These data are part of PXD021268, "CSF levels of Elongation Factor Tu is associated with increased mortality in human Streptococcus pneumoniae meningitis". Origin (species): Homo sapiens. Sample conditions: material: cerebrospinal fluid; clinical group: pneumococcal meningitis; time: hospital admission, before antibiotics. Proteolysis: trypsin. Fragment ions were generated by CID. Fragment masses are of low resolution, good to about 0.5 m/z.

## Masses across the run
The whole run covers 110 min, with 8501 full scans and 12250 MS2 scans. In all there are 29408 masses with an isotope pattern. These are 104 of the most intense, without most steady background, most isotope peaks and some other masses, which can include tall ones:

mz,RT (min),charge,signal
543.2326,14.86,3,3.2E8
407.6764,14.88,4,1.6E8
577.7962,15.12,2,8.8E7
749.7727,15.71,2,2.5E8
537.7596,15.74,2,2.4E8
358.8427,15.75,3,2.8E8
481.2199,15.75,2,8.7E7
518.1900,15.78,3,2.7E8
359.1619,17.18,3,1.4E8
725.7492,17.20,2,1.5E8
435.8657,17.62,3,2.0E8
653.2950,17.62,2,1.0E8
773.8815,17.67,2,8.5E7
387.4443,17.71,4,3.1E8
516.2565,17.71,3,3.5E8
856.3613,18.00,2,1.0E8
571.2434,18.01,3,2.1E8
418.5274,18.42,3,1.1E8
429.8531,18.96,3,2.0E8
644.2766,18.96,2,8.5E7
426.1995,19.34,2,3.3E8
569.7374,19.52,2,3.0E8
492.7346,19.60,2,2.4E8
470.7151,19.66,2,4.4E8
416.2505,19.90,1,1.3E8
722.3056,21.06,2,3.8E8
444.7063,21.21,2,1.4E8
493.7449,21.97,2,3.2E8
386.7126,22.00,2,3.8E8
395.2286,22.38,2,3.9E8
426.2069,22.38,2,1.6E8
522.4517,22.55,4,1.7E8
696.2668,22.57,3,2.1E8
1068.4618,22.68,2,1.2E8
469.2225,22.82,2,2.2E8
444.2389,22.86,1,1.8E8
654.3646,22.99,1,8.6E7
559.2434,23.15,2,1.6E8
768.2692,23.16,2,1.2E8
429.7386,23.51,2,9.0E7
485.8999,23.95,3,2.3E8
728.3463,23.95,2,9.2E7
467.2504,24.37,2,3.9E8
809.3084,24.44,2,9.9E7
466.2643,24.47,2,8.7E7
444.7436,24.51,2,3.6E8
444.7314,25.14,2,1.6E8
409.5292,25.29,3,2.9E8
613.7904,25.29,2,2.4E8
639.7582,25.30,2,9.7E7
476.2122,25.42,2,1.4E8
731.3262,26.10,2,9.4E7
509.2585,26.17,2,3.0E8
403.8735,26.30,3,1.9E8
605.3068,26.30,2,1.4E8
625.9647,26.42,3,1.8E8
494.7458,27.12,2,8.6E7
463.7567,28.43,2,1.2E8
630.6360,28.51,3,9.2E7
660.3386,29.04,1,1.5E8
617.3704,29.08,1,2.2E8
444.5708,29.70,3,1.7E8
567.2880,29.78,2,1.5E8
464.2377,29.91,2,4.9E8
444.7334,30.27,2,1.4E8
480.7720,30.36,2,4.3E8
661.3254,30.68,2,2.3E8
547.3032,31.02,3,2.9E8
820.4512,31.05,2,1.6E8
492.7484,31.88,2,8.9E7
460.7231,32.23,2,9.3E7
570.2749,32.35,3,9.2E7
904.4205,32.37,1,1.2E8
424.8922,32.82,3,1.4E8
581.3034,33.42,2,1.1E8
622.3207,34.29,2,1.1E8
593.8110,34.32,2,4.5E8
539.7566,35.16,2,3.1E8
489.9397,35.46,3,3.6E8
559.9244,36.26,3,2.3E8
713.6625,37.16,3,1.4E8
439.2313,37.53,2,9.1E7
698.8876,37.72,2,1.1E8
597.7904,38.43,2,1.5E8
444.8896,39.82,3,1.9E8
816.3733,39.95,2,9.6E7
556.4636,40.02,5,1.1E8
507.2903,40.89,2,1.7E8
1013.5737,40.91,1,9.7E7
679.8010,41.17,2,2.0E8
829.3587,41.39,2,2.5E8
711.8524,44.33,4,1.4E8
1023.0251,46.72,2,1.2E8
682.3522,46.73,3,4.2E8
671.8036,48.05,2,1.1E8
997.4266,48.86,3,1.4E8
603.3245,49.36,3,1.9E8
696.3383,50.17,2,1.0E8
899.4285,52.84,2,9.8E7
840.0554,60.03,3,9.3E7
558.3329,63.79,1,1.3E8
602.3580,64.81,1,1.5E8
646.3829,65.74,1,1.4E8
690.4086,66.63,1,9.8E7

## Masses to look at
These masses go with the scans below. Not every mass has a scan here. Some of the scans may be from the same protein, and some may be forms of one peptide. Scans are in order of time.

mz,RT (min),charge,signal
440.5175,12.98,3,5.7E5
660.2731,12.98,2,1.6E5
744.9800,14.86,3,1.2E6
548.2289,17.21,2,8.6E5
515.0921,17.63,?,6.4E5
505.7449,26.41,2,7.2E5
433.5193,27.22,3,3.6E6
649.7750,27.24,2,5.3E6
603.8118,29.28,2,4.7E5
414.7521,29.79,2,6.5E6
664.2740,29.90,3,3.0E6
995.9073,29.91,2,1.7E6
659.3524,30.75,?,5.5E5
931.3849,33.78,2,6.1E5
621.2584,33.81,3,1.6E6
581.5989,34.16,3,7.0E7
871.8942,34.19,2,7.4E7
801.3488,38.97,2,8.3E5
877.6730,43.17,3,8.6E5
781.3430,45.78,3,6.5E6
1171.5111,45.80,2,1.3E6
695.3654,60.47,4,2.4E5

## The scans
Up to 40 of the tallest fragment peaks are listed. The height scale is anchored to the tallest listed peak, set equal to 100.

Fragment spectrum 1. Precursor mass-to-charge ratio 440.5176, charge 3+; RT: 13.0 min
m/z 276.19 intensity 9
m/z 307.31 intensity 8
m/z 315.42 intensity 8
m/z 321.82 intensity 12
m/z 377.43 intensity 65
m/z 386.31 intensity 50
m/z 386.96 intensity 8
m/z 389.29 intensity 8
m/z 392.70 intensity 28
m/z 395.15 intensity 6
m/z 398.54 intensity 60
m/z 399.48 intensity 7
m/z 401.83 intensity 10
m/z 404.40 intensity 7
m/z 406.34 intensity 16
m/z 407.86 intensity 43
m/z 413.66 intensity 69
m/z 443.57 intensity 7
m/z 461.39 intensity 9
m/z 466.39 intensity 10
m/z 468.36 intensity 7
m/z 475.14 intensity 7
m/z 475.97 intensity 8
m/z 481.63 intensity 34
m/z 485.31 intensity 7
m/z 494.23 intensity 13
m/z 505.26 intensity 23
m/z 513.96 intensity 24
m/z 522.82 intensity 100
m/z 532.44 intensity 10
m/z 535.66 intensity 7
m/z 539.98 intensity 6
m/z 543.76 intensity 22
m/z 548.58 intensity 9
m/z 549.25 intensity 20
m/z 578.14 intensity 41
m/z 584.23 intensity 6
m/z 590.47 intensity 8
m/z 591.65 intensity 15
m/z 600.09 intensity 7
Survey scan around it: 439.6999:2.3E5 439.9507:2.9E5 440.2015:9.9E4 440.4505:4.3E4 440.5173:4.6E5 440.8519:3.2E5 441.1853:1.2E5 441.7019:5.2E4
Peak identities: 307.31 = y2; 406.34 = y3; 505.26 = y4; 321.82 = y5++; 386.31 = y6++; 494.23 = y8++; 522.82 = y9++; 276.19 = b2; 549.25 = b5; 389.29 = y3-NH3
Sequence: M[+15.9949]QGTDEHVVC[+57.0215]K
Chance of being right: 0.99
Protein: Immunoglobulin heavy constant mu (IGHM, P01871)

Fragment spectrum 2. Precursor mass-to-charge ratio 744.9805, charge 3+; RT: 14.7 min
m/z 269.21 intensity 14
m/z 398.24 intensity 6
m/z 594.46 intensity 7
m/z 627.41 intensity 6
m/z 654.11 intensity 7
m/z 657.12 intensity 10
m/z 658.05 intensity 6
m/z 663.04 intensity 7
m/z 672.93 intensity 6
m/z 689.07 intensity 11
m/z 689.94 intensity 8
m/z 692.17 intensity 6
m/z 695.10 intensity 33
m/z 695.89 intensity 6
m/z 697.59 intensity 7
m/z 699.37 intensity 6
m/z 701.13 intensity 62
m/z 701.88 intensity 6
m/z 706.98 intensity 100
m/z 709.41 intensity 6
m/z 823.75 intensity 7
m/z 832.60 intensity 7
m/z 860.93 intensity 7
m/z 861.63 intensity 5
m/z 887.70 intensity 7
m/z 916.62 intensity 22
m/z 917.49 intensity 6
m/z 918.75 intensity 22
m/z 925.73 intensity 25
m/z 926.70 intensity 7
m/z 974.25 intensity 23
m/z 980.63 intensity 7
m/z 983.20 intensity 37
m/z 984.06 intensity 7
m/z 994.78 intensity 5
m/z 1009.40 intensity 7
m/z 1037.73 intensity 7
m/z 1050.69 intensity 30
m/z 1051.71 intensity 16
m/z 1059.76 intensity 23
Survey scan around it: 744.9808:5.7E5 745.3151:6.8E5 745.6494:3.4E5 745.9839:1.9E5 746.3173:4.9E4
Peak identities: 832.60 = y16++; 918.75 = y18++; 983.20 = y19++; 269.21 = b2; 398.24 = b3; 699.37 = b6; 887.70 = b16++; 980.63 = b18++; 1059.76 = b20++; 706.98 = b20+++; 709.41 = y8-H2O; 1050.69 = b20-H2O++; 974.25 = y19-H2O++ or y19-NH3++
Sequence: MHEGDEGPGH[+57.0215]HHKPGLGEGTP
Chance of being right: 0.20
Competing matches: MHEGDEGPGHH[+57.0215]HKPGLGEGTP, 0.20; MHEGDEGPGHHH[+57.0215]KPGLGEGTP, 0.20
Protein: Protein S100-A9 (S100A9, P06702), if the peptide is right

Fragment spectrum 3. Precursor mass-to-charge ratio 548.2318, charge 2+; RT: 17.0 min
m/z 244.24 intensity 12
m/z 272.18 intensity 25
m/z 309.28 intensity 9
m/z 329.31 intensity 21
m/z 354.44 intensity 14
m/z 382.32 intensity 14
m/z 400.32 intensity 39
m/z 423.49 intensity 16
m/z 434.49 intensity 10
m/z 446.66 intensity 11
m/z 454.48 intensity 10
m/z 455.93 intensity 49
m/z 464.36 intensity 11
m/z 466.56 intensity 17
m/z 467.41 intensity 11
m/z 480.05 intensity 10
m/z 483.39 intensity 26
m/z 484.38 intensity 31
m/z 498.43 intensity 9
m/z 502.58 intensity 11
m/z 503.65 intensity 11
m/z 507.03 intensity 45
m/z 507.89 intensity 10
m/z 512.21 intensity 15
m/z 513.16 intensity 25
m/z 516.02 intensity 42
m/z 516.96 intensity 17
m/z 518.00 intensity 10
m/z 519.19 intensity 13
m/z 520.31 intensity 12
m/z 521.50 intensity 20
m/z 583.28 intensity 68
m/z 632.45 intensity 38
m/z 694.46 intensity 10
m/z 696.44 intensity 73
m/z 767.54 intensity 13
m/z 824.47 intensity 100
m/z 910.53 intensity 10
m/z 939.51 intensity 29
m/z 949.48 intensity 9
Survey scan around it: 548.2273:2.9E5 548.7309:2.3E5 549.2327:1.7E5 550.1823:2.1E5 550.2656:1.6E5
Peak identities: 423.49 = y3; 583.28 = y4; 696.44 = y5; 767.54 = y6; 824.47 = y7; 939.51 = y8; 272.18 = b2; 329.31 = b3; 400.32 = b4; 949.48 = b8; 382.32 = b4-H2O; 244.24 = a2
Sequence: [+57.0215]-VDGALC[+57.0215]M[+15.9949]EK
Chance of being right: 0.70
Protein: Hemopexin (HPX, P02790), if the peptide is right

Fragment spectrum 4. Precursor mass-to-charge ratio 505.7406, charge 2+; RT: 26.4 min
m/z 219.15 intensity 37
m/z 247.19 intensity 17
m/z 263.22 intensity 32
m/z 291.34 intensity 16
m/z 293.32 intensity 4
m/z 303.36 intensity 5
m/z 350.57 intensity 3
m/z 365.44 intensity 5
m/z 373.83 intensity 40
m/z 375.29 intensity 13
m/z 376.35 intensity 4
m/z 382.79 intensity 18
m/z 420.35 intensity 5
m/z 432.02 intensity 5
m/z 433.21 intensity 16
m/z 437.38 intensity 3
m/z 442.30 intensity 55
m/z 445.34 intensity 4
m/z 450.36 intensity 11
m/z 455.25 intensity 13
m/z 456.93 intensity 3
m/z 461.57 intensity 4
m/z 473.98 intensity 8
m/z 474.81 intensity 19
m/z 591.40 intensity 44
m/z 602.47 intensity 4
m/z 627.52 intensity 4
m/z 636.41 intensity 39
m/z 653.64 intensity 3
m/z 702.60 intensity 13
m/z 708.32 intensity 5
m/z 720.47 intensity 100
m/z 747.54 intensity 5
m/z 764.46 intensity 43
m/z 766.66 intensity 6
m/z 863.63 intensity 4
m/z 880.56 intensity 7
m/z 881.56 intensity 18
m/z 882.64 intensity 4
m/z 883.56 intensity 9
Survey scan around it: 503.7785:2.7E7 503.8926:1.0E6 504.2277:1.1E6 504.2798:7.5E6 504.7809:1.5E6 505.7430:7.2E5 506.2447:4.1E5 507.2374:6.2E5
Peak identities: 303.36 = y2; 450.36 = y3; 636.41 = y4; 764.46 = y5; 382.79 = y5++; 863.63 = y6; 247.19 = b2; 375.29 = b3; 708.32 = b5; 433.21 = y3-NH3; 219.15 = a2; 376.35 = b3 M+1
Sequence: FVQWM[+15.9949]QR
Chance of being right: 0.90
Protein: Immunoglobulin heavy constant mu (IGHM, P01871) (or a close relative)

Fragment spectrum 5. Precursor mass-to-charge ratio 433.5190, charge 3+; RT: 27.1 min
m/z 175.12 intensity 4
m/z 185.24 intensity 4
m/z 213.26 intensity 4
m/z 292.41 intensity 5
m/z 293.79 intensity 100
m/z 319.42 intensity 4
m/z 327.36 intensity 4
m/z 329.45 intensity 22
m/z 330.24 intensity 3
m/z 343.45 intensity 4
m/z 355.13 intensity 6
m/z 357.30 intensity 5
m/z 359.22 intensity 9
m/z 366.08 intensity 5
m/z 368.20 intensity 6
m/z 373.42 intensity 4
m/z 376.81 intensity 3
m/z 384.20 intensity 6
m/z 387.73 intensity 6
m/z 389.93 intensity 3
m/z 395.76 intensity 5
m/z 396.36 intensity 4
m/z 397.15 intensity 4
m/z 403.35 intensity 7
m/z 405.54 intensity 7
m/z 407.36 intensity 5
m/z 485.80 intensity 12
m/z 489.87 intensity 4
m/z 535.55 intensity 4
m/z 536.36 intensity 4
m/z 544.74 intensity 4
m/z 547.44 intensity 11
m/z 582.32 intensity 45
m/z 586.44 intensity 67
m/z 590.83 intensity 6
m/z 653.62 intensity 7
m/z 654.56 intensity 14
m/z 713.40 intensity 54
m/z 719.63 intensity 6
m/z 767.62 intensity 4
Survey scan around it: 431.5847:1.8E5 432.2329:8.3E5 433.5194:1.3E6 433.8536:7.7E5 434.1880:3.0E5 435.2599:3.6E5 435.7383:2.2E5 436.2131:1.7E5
Peak identities: 175.12 = y1; 329.45 = y3; 586.44 = y5; 293.79 = y5++; 359.22 = y6++; 582.32 = b4; 713.40 = b5; 357.30 = b5++; 485.80 = b7++; 407.36 = a3
Sequence: RDYFMPC[+57.0215]PGR
Chance of being right: 0.99
Protein: Hemopexin (HPX, P02790)

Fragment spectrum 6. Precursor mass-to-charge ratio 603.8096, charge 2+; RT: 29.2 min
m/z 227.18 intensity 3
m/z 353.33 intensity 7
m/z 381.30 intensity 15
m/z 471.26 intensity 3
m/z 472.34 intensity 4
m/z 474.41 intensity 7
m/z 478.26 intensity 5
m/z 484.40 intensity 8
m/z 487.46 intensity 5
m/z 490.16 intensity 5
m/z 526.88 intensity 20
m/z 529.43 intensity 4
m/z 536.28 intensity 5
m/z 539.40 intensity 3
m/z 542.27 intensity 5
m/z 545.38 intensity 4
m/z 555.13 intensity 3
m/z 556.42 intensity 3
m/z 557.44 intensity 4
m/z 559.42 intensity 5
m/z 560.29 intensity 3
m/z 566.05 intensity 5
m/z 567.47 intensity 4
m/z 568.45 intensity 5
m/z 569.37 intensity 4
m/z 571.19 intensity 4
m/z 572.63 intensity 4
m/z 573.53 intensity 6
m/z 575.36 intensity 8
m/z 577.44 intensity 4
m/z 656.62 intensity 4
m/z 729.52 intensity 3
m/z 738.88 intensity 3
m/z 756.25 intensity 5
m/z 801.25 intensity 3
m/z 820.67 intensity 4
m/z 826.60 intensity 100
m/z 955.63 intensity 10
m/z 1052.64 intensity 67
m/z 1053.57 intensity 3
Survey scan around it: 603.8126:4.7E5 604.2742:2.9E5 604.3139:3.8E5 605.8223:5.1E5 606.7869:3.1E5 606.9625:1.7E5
Peak identities: 487.46 = y5; 729.52 = y7; 826.60 = y8; 955.63 = y9; 1052.64 = y10; 526.88 = y10++; 575.36 = y11++; 381.30 = b4; 478.26 = b5; 573.53 = b6-H2O; 353.33 = a4; 1053.57 = y10 M+1
Sequence: GPPEPIEAAVAR
Chance of being right: 0.99
Protein: Lactotransferrin (LTF, P02788)

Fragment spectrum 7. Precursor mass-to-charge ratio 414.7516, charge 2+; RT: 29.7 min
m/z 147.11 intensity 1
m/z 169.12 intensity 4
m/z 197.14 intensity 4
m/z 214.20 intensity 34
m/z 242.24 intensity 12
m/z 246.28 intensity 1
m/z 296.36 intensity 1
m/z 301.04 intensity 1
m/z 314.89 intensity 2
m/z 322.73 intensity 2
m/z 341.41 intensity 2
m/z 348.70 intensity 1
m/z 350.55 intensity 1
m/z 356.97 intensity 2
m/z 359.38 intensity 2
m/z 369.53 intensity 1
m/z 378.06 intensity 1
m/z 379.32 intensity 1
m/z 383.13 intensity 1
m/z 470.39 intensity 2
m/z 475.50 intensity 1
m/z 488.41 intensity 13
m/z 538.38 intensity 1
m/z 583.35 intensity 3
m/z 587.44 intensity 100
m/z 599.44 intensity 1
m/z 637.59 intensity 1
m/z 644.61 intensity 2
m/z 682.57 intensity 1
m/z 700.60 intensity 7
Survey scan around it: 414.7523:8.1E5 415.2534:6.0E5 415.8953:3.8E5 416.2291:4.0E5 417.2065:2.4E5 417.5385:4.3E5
Peak identities: 246.28 = y2; 359.38 = y3; 587.44 = y5; 700.60 = y6; 242.24 = b2; 470.39 = b4; 583.35 = b5; 341.41 = y3-H2O; 214.20 = a2
Sequence: [+57.0215]-ALEVLVK
Chance of being right: 0.75
Protein: ATP-dependent RNA helicase DDX55 (DDX55, Q8NHQ9), if the peptide is right

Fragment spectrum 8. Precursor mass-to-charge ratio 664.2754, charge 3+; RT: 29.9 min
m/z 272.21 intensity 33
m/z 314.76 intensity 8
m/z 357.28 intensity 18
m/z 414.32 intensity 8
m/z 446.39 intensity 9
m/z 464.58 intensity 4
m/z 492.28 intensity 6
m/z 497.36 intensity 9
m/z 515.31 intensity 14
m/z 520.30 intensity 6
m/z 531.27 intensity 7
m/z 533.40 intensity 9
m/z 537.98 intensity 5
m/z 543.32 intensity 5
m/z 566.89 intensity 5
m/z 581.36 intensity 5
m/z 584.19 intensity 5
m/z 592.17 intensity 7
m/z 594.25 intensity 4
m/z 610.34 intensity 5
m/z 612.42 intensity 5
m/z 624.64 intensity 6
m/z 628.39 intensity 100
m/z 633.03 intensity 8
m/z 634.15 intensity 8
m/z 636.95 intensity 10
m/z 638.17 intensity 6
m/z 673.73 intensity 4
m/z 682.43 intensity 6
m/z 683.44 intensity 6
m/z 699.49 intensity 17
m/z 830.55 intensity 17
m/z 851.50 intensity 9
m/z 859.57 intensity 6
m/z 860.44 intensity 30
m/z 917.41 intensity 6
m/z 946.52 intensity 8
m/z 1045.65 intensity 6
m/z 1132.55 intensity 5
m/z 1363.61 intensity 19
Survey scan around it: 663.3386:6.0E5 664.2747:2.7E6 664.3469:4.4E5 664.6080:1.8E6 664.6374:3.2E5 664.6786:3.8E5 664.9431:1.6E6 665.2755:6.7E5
Peak identities: 272.21 = y2; 531.27 = y5; 628.39 = y6; 314.76 = y6++; 699.49 = y7; 859.57 = y8; 946.52 = y9; 537.98 = y10++; 581.36 = y11++; 520.30 = b4; 830.55 = b6; 917.41 = b7; 1045.65 = b8; 1132.55 = b9; 566.89 = b9++; 1363.61 = b11; 860.44 = b15++; 610.34 = y6-H2O; 851.50 = b15-H2O++; 492.28 = a4
Sequence: KFDEYFSQSC[+57.0215]APGSDPR
Chance of being right: 0.99
Protein: Lactotransferrin (LTF, P02788)

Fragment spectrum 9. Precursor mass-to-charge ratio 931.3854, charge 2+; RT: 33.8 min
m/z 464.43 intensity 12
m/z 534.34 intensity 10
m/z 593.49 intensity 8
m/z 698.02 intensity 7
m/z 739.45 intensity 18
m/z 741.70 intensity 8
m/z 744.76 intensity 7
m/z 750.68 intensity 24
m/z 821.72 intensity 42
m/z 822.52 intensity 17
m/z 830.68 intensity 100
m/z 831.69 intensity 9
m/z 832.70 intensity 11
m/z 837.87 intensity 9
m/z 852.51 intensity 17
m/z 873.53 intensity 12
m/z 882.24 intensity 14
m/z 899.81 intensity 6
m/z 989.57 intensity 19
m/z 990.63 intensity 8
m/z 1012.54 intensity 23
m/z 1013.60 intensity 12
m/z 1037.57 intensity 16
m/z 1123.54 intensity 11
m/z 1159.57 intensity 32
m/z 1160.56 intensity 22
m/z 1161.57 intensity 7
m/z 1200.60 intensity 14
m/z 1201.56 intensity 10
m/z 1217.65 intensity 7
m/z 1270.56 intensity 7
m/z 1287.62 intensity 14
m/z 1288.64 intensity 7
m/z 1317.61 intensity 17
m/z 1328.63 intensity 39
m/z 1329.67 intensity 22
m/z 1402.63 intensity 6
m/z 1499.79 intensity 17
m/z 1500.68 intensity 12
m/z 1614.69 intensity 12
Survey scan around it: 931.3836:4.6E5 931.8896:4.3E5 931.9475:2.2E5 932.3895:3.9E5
Peak identities: 464.43 = y4; 739.45 = y6; 852.51 = y7; 1012.54 = y8; 1159.57 = y9; 1287.62 = y10; 1402.63 = y11; 1499.79 = y12; 750.68 = y12++; 830.68 = y13++; 1123.54 = b9; 1270.56 = b10; 1614.69 = b13; 741.70 = y12-H2O++; 821.72 = y13-H2O++; 1013.60 = y8 M+1; 1160.56 = y9 M+1; 1288.64 = y10 M+1; 1500.68 = y12 M+1
Sequence: SDC[+57.0215]PDKFC[+57.0215]LFQSETK
Chance of being right: 0.99
Protein: Lactotransferrin (LTF, P02788)

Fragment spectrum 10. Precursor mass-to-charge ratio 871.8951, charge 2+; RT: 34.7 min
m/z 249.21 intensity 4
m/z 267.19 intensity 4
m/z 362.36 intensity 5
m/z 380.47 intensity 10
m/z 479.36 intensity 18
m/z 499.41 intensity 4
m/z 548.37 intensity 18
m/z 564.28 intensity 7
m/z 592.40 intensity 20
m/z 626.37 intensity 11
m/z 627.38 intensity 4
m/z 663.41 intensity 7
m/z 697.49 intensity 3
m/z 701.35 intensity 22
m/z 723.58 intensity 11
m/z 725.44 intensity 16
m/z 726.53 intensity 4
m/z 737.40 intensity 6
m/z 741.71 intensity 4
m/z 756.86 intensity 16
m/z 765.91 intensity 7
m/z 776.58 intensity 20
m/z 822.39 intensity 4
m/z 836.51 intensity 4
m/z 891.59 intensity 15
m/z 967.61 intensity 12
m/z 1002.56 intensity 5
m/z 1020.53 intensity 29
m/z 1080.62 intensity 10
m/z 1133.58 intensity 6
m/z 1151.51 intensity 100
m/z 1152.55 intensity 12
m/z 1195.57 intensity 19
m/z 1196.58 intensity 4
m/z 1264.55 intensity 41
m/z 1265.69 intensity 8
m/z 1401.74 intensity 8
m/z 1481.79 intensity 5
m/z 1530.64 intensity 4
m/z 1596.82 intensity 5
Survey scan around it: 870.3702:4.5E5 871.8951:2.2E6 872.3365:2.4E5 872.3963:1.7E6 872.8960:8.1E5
Peak identities: 548.37 = y5; 663.41 = y6; 776.58 = y7; 891.59 = y8; 1020.53 = y9; 1151.51 = y10; 1264.55 = y11; 1401.74 = y12; 701.35 = y12++; 1530.64 = y13; 765.91 = y13++; 822.39 = y14++; 479.36 = b4; 592.40 = b5; 723.58 = b6; 967.61 = b8; 1080.62 = b9; 1195.57 = b10; 1481.79 = b13; 741.71 = b13++; 1596.82 = b14; 1002.56 = y9-H2O; 1133.58 = y10-H2O; 756.86 = y13-H2O++; 564.28 = a5; 1152.55 = y10 M+1; 1196.58 = b10 M+1; 1265.69 = y11 M+1
Sequence: VIEHIMEDLDTNADK
Chance of being right: 0.99
Protein: Protein S100-A9 (S100A9, P06702)

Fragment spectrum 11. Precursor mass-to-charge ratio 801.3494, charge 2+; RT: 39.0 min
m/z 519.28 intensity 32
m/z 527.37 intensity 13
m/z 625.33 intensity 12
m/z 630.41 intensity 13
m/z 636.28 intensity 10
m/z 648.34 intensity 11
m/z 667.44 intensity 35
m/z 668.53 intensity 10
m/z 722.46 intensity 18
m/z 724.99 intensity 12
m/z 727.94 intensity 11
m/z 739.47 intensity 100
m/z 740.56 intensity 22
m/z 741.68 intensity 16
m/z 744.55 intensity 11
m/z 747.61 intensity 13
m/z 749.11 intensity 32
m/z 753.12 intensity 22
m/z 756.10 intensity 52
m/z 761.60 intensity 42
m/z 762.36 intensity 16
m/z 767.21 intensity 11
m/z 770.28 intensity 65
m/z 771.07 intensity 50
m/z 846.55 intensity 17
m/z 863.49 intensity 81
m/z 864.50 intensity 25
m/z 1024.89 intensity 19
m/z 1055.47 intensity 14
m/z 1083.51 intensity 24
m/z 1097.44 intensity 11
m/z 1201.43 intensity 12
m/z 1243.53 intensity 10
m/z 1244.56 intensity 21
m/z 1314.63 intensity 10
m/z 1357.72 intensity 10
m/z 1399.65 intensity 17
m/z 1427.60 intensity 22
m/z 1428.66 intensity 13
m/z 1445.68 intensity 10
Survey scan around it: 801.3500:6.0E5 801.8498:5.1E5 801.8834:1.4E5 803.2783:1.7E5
Peak identities: 519.28 = y4; 648.34 = y5; 749.11 = y6; 863.49 = y7; 744.55 = y12++; 739.47 = b6; 1083.51 = b9; 1243.53 = b10; 1427.60 = b12; 630.41 = y5-H2O; 1097.44 = y9-NH3; 1244.56 = y10-NH3; 722.46 = b6-NH3; 1055.47 = a9; 1399.65 = a12; 740.56 = b6 M+1; 864.50 = y7 M+1; 1428.66 = b12 M+1
Sequence: NLLFNDNTEC[+57.0215]LAR with a sodium ion in place of a proton (+21.982 Da); the site is not settled
Chance of being right: 0.90
Protein: Lactotransferrin (LTF, P02788)

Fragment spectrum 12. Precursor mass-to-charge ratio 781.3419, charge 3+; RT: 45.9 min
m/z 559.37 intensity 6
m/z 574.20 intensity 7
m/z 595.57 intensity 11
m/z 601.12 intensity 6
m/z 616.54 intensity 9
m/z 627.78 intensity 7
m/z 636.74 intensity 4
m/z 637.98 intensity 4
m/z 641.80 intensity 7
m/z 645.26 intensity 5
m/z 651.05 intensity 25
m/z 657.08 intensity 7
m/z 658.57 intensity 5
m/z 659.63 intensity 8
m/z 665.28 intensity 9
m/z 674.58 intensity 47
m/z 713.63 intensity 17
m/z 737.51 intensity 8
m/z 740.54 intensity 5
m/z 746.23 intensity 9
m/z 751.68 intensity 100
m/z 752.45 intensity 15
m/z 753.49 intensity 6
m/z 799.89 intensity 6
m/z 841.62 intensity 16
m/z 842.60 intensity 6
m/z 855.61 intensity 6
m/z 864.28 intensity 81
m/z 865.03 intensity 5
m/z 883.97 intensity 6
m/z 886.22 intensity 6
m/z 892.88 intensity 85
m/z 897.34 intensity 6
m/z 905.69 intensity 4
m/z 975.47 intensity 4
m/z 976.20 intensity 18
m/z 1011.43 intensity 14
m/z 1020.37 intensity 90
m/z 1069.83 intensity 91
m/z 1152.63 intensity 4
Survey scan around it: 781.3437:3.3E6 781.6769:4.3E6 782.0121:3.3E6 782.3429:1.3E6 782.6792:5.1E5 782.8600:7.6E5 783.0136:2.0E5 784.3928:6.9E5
Peak identities: 559.37 = y6; 616.54 = y7; 841.62 = y9; 658.57 = b11++; 799.89 = b13++; 864.28 = b14++; 892.88 = b15++; 595.57 = b15+++; 1020.37 = b18++; 1069.83 = b19++; 713.63 = b19+++; 751.68 = b12++ or b20+++; 1011.43 = b18-NH3++ or b18-H2O++; 842.60 = y9 M+1
Sequence: DGWHSWPIAHQWPQGPSAVDA
Chance of being right: 0.90
Protein: Hemopexin (HPX, P02790)

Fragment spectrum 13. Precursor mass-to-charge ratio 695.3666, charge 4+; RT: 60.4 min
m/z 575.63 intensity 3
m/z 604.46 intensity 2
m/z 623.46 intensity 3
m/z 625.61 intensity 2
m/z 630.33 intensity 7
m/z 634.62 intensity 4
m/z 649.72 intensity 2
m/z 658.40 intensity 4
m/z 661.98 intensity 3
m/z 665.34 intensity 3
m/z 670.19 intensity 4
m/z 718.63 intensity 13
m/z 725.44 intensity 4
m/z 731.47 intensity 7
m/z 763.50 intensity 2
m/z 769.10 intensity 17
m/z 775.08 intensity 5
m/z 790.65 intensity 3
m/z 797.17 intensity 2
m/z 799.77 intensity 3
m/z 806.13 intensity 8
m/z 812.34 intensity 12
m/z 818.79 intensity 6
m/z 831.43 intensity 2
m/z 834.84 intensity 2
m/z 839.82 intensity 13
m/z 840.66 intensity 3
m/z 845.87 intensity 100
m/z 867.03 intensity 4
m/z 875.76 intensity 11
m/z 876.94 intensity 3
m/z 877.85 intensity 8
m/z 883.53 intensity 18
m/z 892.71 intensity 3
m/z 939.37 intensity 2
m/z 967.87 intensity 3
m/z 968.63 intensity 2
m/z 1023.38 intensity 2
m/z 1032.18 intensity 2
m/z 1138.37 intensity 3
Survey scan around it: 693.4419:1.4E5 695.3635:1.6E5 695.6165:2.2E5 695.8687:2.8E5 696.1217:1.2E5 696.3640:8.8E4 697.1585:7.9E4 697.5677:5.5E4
Peak identities: 623.46 = y5; 718.63 = y11++; 775.08 = y12++; 875.76 = y14++; 769.10 = y19+++; 845.87 = y21+++; 883.53 = y22+++; 839.82 = y21-H2O+++ or y21-NH3+++
Sequence: MLTELEKALNSIIDVYH[+57.0215]KYSLIK
Chance of being right: 0.45
Competing matches: MLTELEKALNSIIDVYHK[+57.0215]YSLIK, 0.15; MLTELEKALNSIID[+57.0215]VYHKYSLIK, 0.10
Protein: Protein S100-A8 (S100A8, P05109), if the peptide is right

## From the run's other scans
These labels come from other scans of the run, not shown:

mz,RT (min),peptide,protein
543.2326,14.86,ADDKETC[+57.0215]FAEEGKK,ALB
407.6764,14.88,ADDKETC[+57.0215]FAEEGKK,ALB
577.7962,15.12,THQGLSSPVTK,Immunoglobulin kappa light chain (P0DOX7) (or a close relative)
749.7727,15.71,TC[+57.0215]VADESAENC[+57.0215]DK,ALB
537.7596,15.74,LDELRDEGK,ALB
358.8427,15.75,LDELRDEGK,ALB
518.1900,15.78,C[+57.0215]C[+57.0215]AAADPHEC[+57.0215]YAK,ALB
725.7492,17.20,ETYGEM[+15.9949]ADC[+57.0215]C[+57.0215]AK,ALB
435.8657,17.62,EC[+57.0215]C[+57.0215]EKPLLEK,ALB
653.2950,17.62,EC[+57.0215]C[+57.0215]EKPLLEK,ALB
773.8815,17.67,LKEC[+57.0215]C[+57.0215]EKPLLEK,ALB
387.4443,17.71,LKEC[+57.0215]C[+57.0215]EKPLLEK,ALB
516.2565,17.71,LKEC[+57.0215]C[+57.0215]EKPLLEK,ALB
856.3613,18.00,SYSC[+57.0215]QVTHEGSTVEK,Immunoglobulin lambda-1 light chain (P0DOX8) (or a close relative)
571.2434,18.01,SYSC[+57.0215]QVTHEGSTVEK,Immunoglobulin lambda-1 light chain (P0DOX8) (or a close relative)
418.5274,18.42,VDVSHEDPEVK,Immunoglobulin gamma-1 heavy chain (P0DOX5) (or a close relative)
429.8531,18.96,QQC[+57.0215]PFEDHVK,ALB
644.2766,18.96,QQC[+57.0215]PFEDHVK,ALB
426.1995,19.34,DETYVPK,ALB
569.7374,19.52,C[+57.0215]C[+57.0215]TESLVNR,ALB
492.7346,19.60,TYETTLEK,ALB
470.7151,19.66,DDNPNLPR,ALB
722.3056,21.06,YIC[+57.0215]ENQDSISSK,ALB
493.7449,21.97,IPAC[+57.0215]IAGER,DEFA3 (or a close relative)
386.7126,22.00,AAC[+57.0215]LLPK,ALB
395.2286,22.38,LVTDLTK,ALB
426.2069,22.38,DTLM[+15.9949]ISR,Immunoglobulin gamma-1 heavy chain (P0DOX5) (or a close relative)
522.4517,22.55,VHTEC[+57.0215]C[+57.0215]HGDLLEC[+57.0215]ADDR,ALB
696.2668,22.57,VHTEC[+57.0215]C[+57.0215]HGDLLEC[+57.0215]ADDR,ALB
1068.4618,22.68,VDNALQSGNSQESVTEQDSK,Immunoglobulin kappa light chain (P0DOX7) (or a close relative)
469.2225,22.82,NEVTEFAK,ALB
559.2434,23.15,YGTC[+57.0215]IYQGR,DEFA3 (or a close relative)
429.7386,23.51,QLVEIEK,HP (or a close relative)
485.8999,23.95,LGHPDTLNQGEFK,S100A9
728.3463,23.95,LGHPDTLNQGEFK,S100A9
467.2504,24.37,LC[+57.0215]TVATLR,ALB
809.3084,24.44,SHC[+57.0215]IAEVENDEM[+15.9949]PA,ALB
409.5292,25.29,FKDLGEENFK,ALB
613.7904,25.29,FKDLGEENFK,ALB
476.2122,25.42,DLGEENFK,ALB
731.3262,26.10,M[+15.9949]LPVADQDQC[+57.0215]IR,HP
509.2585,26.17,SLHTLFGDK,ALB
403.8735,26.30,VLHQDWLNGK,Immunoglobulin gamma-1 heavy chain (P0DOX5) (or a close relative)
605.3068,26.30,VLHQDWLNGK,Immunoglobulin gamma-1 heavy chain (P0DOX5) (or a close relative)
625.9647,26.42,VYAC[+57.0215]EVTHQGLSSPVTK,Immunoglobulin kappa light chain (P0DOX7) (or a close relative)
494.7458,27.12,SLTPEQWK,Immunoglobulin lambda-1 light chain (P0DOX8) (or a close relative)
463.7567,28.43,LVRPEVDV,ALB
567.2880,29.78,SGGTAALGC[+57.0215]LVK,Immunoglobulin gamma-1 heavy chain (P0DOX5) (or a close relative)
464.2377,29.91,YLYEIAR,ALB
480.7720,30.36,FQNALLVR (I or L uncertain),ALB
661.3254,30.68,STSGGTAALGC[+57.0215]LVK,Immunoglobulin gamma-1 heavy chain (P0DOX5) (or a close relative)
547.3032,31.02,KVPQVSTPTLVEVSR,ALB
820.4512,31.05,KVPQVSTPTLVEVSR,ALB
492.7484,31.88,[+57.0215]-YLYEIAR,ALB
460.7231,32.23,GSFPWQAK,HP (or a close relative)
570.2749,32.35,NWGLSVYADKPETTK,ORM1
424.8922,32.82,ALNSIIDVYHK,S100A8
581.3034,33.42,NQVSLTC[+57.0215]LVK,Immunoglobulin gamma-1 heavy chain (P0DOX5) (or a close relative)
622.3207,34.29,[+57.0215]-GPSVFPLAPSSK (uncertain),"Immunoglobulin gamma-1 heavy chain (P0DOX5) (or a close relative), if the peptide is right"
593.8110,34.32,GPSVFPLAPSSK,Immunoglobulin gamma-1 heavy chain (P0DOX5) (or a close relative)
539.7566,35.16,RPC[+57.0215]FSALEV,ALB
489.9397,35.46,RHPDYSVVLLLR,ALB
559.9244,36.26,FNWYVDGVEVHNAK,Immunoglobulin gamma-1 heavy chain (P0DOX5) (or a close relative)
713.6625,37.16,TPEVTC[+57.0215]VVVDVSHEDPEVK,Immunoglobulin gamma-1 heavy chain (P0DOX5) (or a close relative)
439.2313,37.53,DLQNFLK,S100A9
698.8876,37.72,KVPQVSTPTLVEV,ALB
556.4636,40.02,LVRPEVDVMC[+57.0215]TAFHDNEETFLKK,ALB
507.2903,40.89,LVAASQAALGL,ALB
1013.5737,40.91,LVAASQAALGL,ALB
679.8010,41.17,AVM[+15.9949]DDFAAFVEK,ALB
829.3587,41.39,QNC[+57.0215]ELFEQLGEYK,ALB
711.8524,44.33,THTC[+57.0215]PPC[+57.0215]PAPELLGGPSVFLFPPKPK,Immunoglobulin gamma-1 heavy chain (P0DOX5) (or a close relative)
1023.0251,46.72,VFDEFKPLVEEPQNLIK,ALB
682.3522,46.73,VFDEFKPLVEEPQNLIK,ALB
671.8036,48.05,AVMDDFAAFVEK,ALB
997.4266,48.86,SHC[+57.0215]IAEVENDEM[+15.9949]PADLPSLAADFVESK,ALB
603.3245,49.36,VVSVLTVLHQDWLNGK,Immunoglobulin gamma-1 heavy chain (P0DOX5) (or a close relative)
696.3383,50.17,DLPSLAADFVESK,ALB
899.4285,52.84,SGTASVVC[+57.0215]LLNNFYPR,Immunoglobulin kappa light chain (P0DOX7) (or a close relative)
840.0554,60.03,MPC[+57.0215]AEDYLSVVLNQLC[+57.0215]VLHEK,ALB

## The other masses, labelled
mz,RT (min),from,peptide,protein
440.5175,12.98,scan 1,M[+15.9949]QGTDEHVVC[+57.0215]K,IGHM
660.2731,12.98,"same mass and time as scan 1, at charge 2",M[+15.9949]QGTDEHVVC[+57.0215]K,IGHM
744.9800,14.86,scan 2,MHEGDEGPGH[+57.0215]HHKPGLGEGTP (only a guess),"S100A9, if the peptide is right"
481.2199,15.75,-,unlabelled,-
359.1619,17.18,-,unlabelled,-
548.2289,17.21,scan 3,[+57.0215]-VDGALC[+57.0215]M[+15.9949]EK (uncertain),"HPX, if the peptide is right"
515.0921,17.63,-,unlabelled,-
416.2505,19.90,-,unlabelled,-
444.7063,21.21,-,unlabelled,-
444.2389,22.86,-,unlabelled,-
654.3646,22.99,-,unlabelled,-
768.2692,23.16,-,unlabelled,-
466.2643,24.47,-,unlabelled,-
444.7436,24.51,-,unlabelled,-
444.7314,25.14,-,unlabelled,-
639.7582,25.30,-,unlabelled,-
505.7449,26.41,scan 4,FVQWM[+15.9949]QR,IGHM (or a close relative)
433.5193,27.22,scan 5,RDYFMPC[+57.0215]PGR,HPX
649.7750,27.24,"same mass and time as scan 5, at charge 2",RDYFMPC[+57.0215]PGR,HPX
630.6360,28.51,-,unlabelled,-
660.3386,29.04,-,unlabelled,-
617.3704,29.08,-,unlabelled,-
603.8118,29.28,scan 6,GPPEPIEAAVAR,LTF
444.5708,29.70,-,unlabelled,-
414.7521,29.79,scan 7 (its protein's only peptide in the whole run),[+57.0215]-ALEVLVK (uncertain),"DDX55, if the peptide is right (rests on one peptide)"
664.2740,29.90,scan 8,KFDEYFSQSC[+57.0215]APGSDPR,LTF
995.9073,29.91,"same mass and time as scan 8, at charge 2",KFDEYFSQSC[+57.0215]APGSDPR,LTF
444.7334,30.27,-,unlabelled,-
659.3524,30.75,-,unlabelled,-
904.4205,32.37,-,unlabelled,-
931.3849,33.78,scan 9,SDC[+57.0215]PDKFC[+57.0215]LFQSETK,LTF
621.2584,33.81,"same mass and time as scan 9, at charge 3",SDC[+57.0215]PDKFC[+57.0215]LFQSETK,LTF
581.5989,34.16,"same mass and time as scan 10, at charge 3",VIEHIMEDLDTNADK,S100A9
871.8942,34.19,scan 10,VIEHIMEDLDTNADK,S100A9
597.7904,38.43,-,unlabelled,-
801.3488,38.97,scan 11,"NLLFNDNTEC[+57.0215]LAR, carrying a sodium ion in place of a proton (+21.982 Da) at an undetermined site",LTF
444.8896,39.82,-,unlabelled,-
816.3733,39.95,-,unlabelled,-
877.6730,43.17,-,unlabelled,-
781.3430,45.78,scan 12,DGWHSWPIAHQWPQGPSAVDA,HPX
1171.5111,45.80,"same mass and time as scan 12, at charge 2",DGWHSWPIAHQWPQGPSAVDA,HPX
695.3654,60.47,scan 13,MLTELEKALNSIIDVYH[+57.0215]KYSLIK (only a guess),"S100A8, if the peptide is right"
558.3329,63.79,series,"likely an ethoxylated polymer, in a series 44.026 Da apart in neutral mass",-
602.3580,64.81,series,"likely an ethoxylated polymer, in a series 44.026 Da apart in neutral mass",-
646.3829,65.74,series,"likely an ethoxylated polymer, in a series 44.026 Da apart in neutral mass",-
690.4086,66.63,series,"likely an ethoxylated polymer, in a series 44.026 Da apart in neutral mass",-

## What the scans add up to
- Scans 1 and 4: 2 peptides of Immunoglobulin heavy constant mu (IGHM, P01871). These scans cover residues 79-89 and 362-368 of its 474 residues. 1 of the peptides could also come from a close relative.
- Scans 5 and 12: 2 peptides of Hemopexin (HPX, P02790). These scans cover residues 225-234 and 290-310 of its 462 residues. Scan 3 may belong here too.
- Scans 6, 8, 9 and 11: 4 peptides of Lactotransferrin (LTF, P02788). These scans cover residues 159-170, 503-519 and 644-671 of its 710 residues.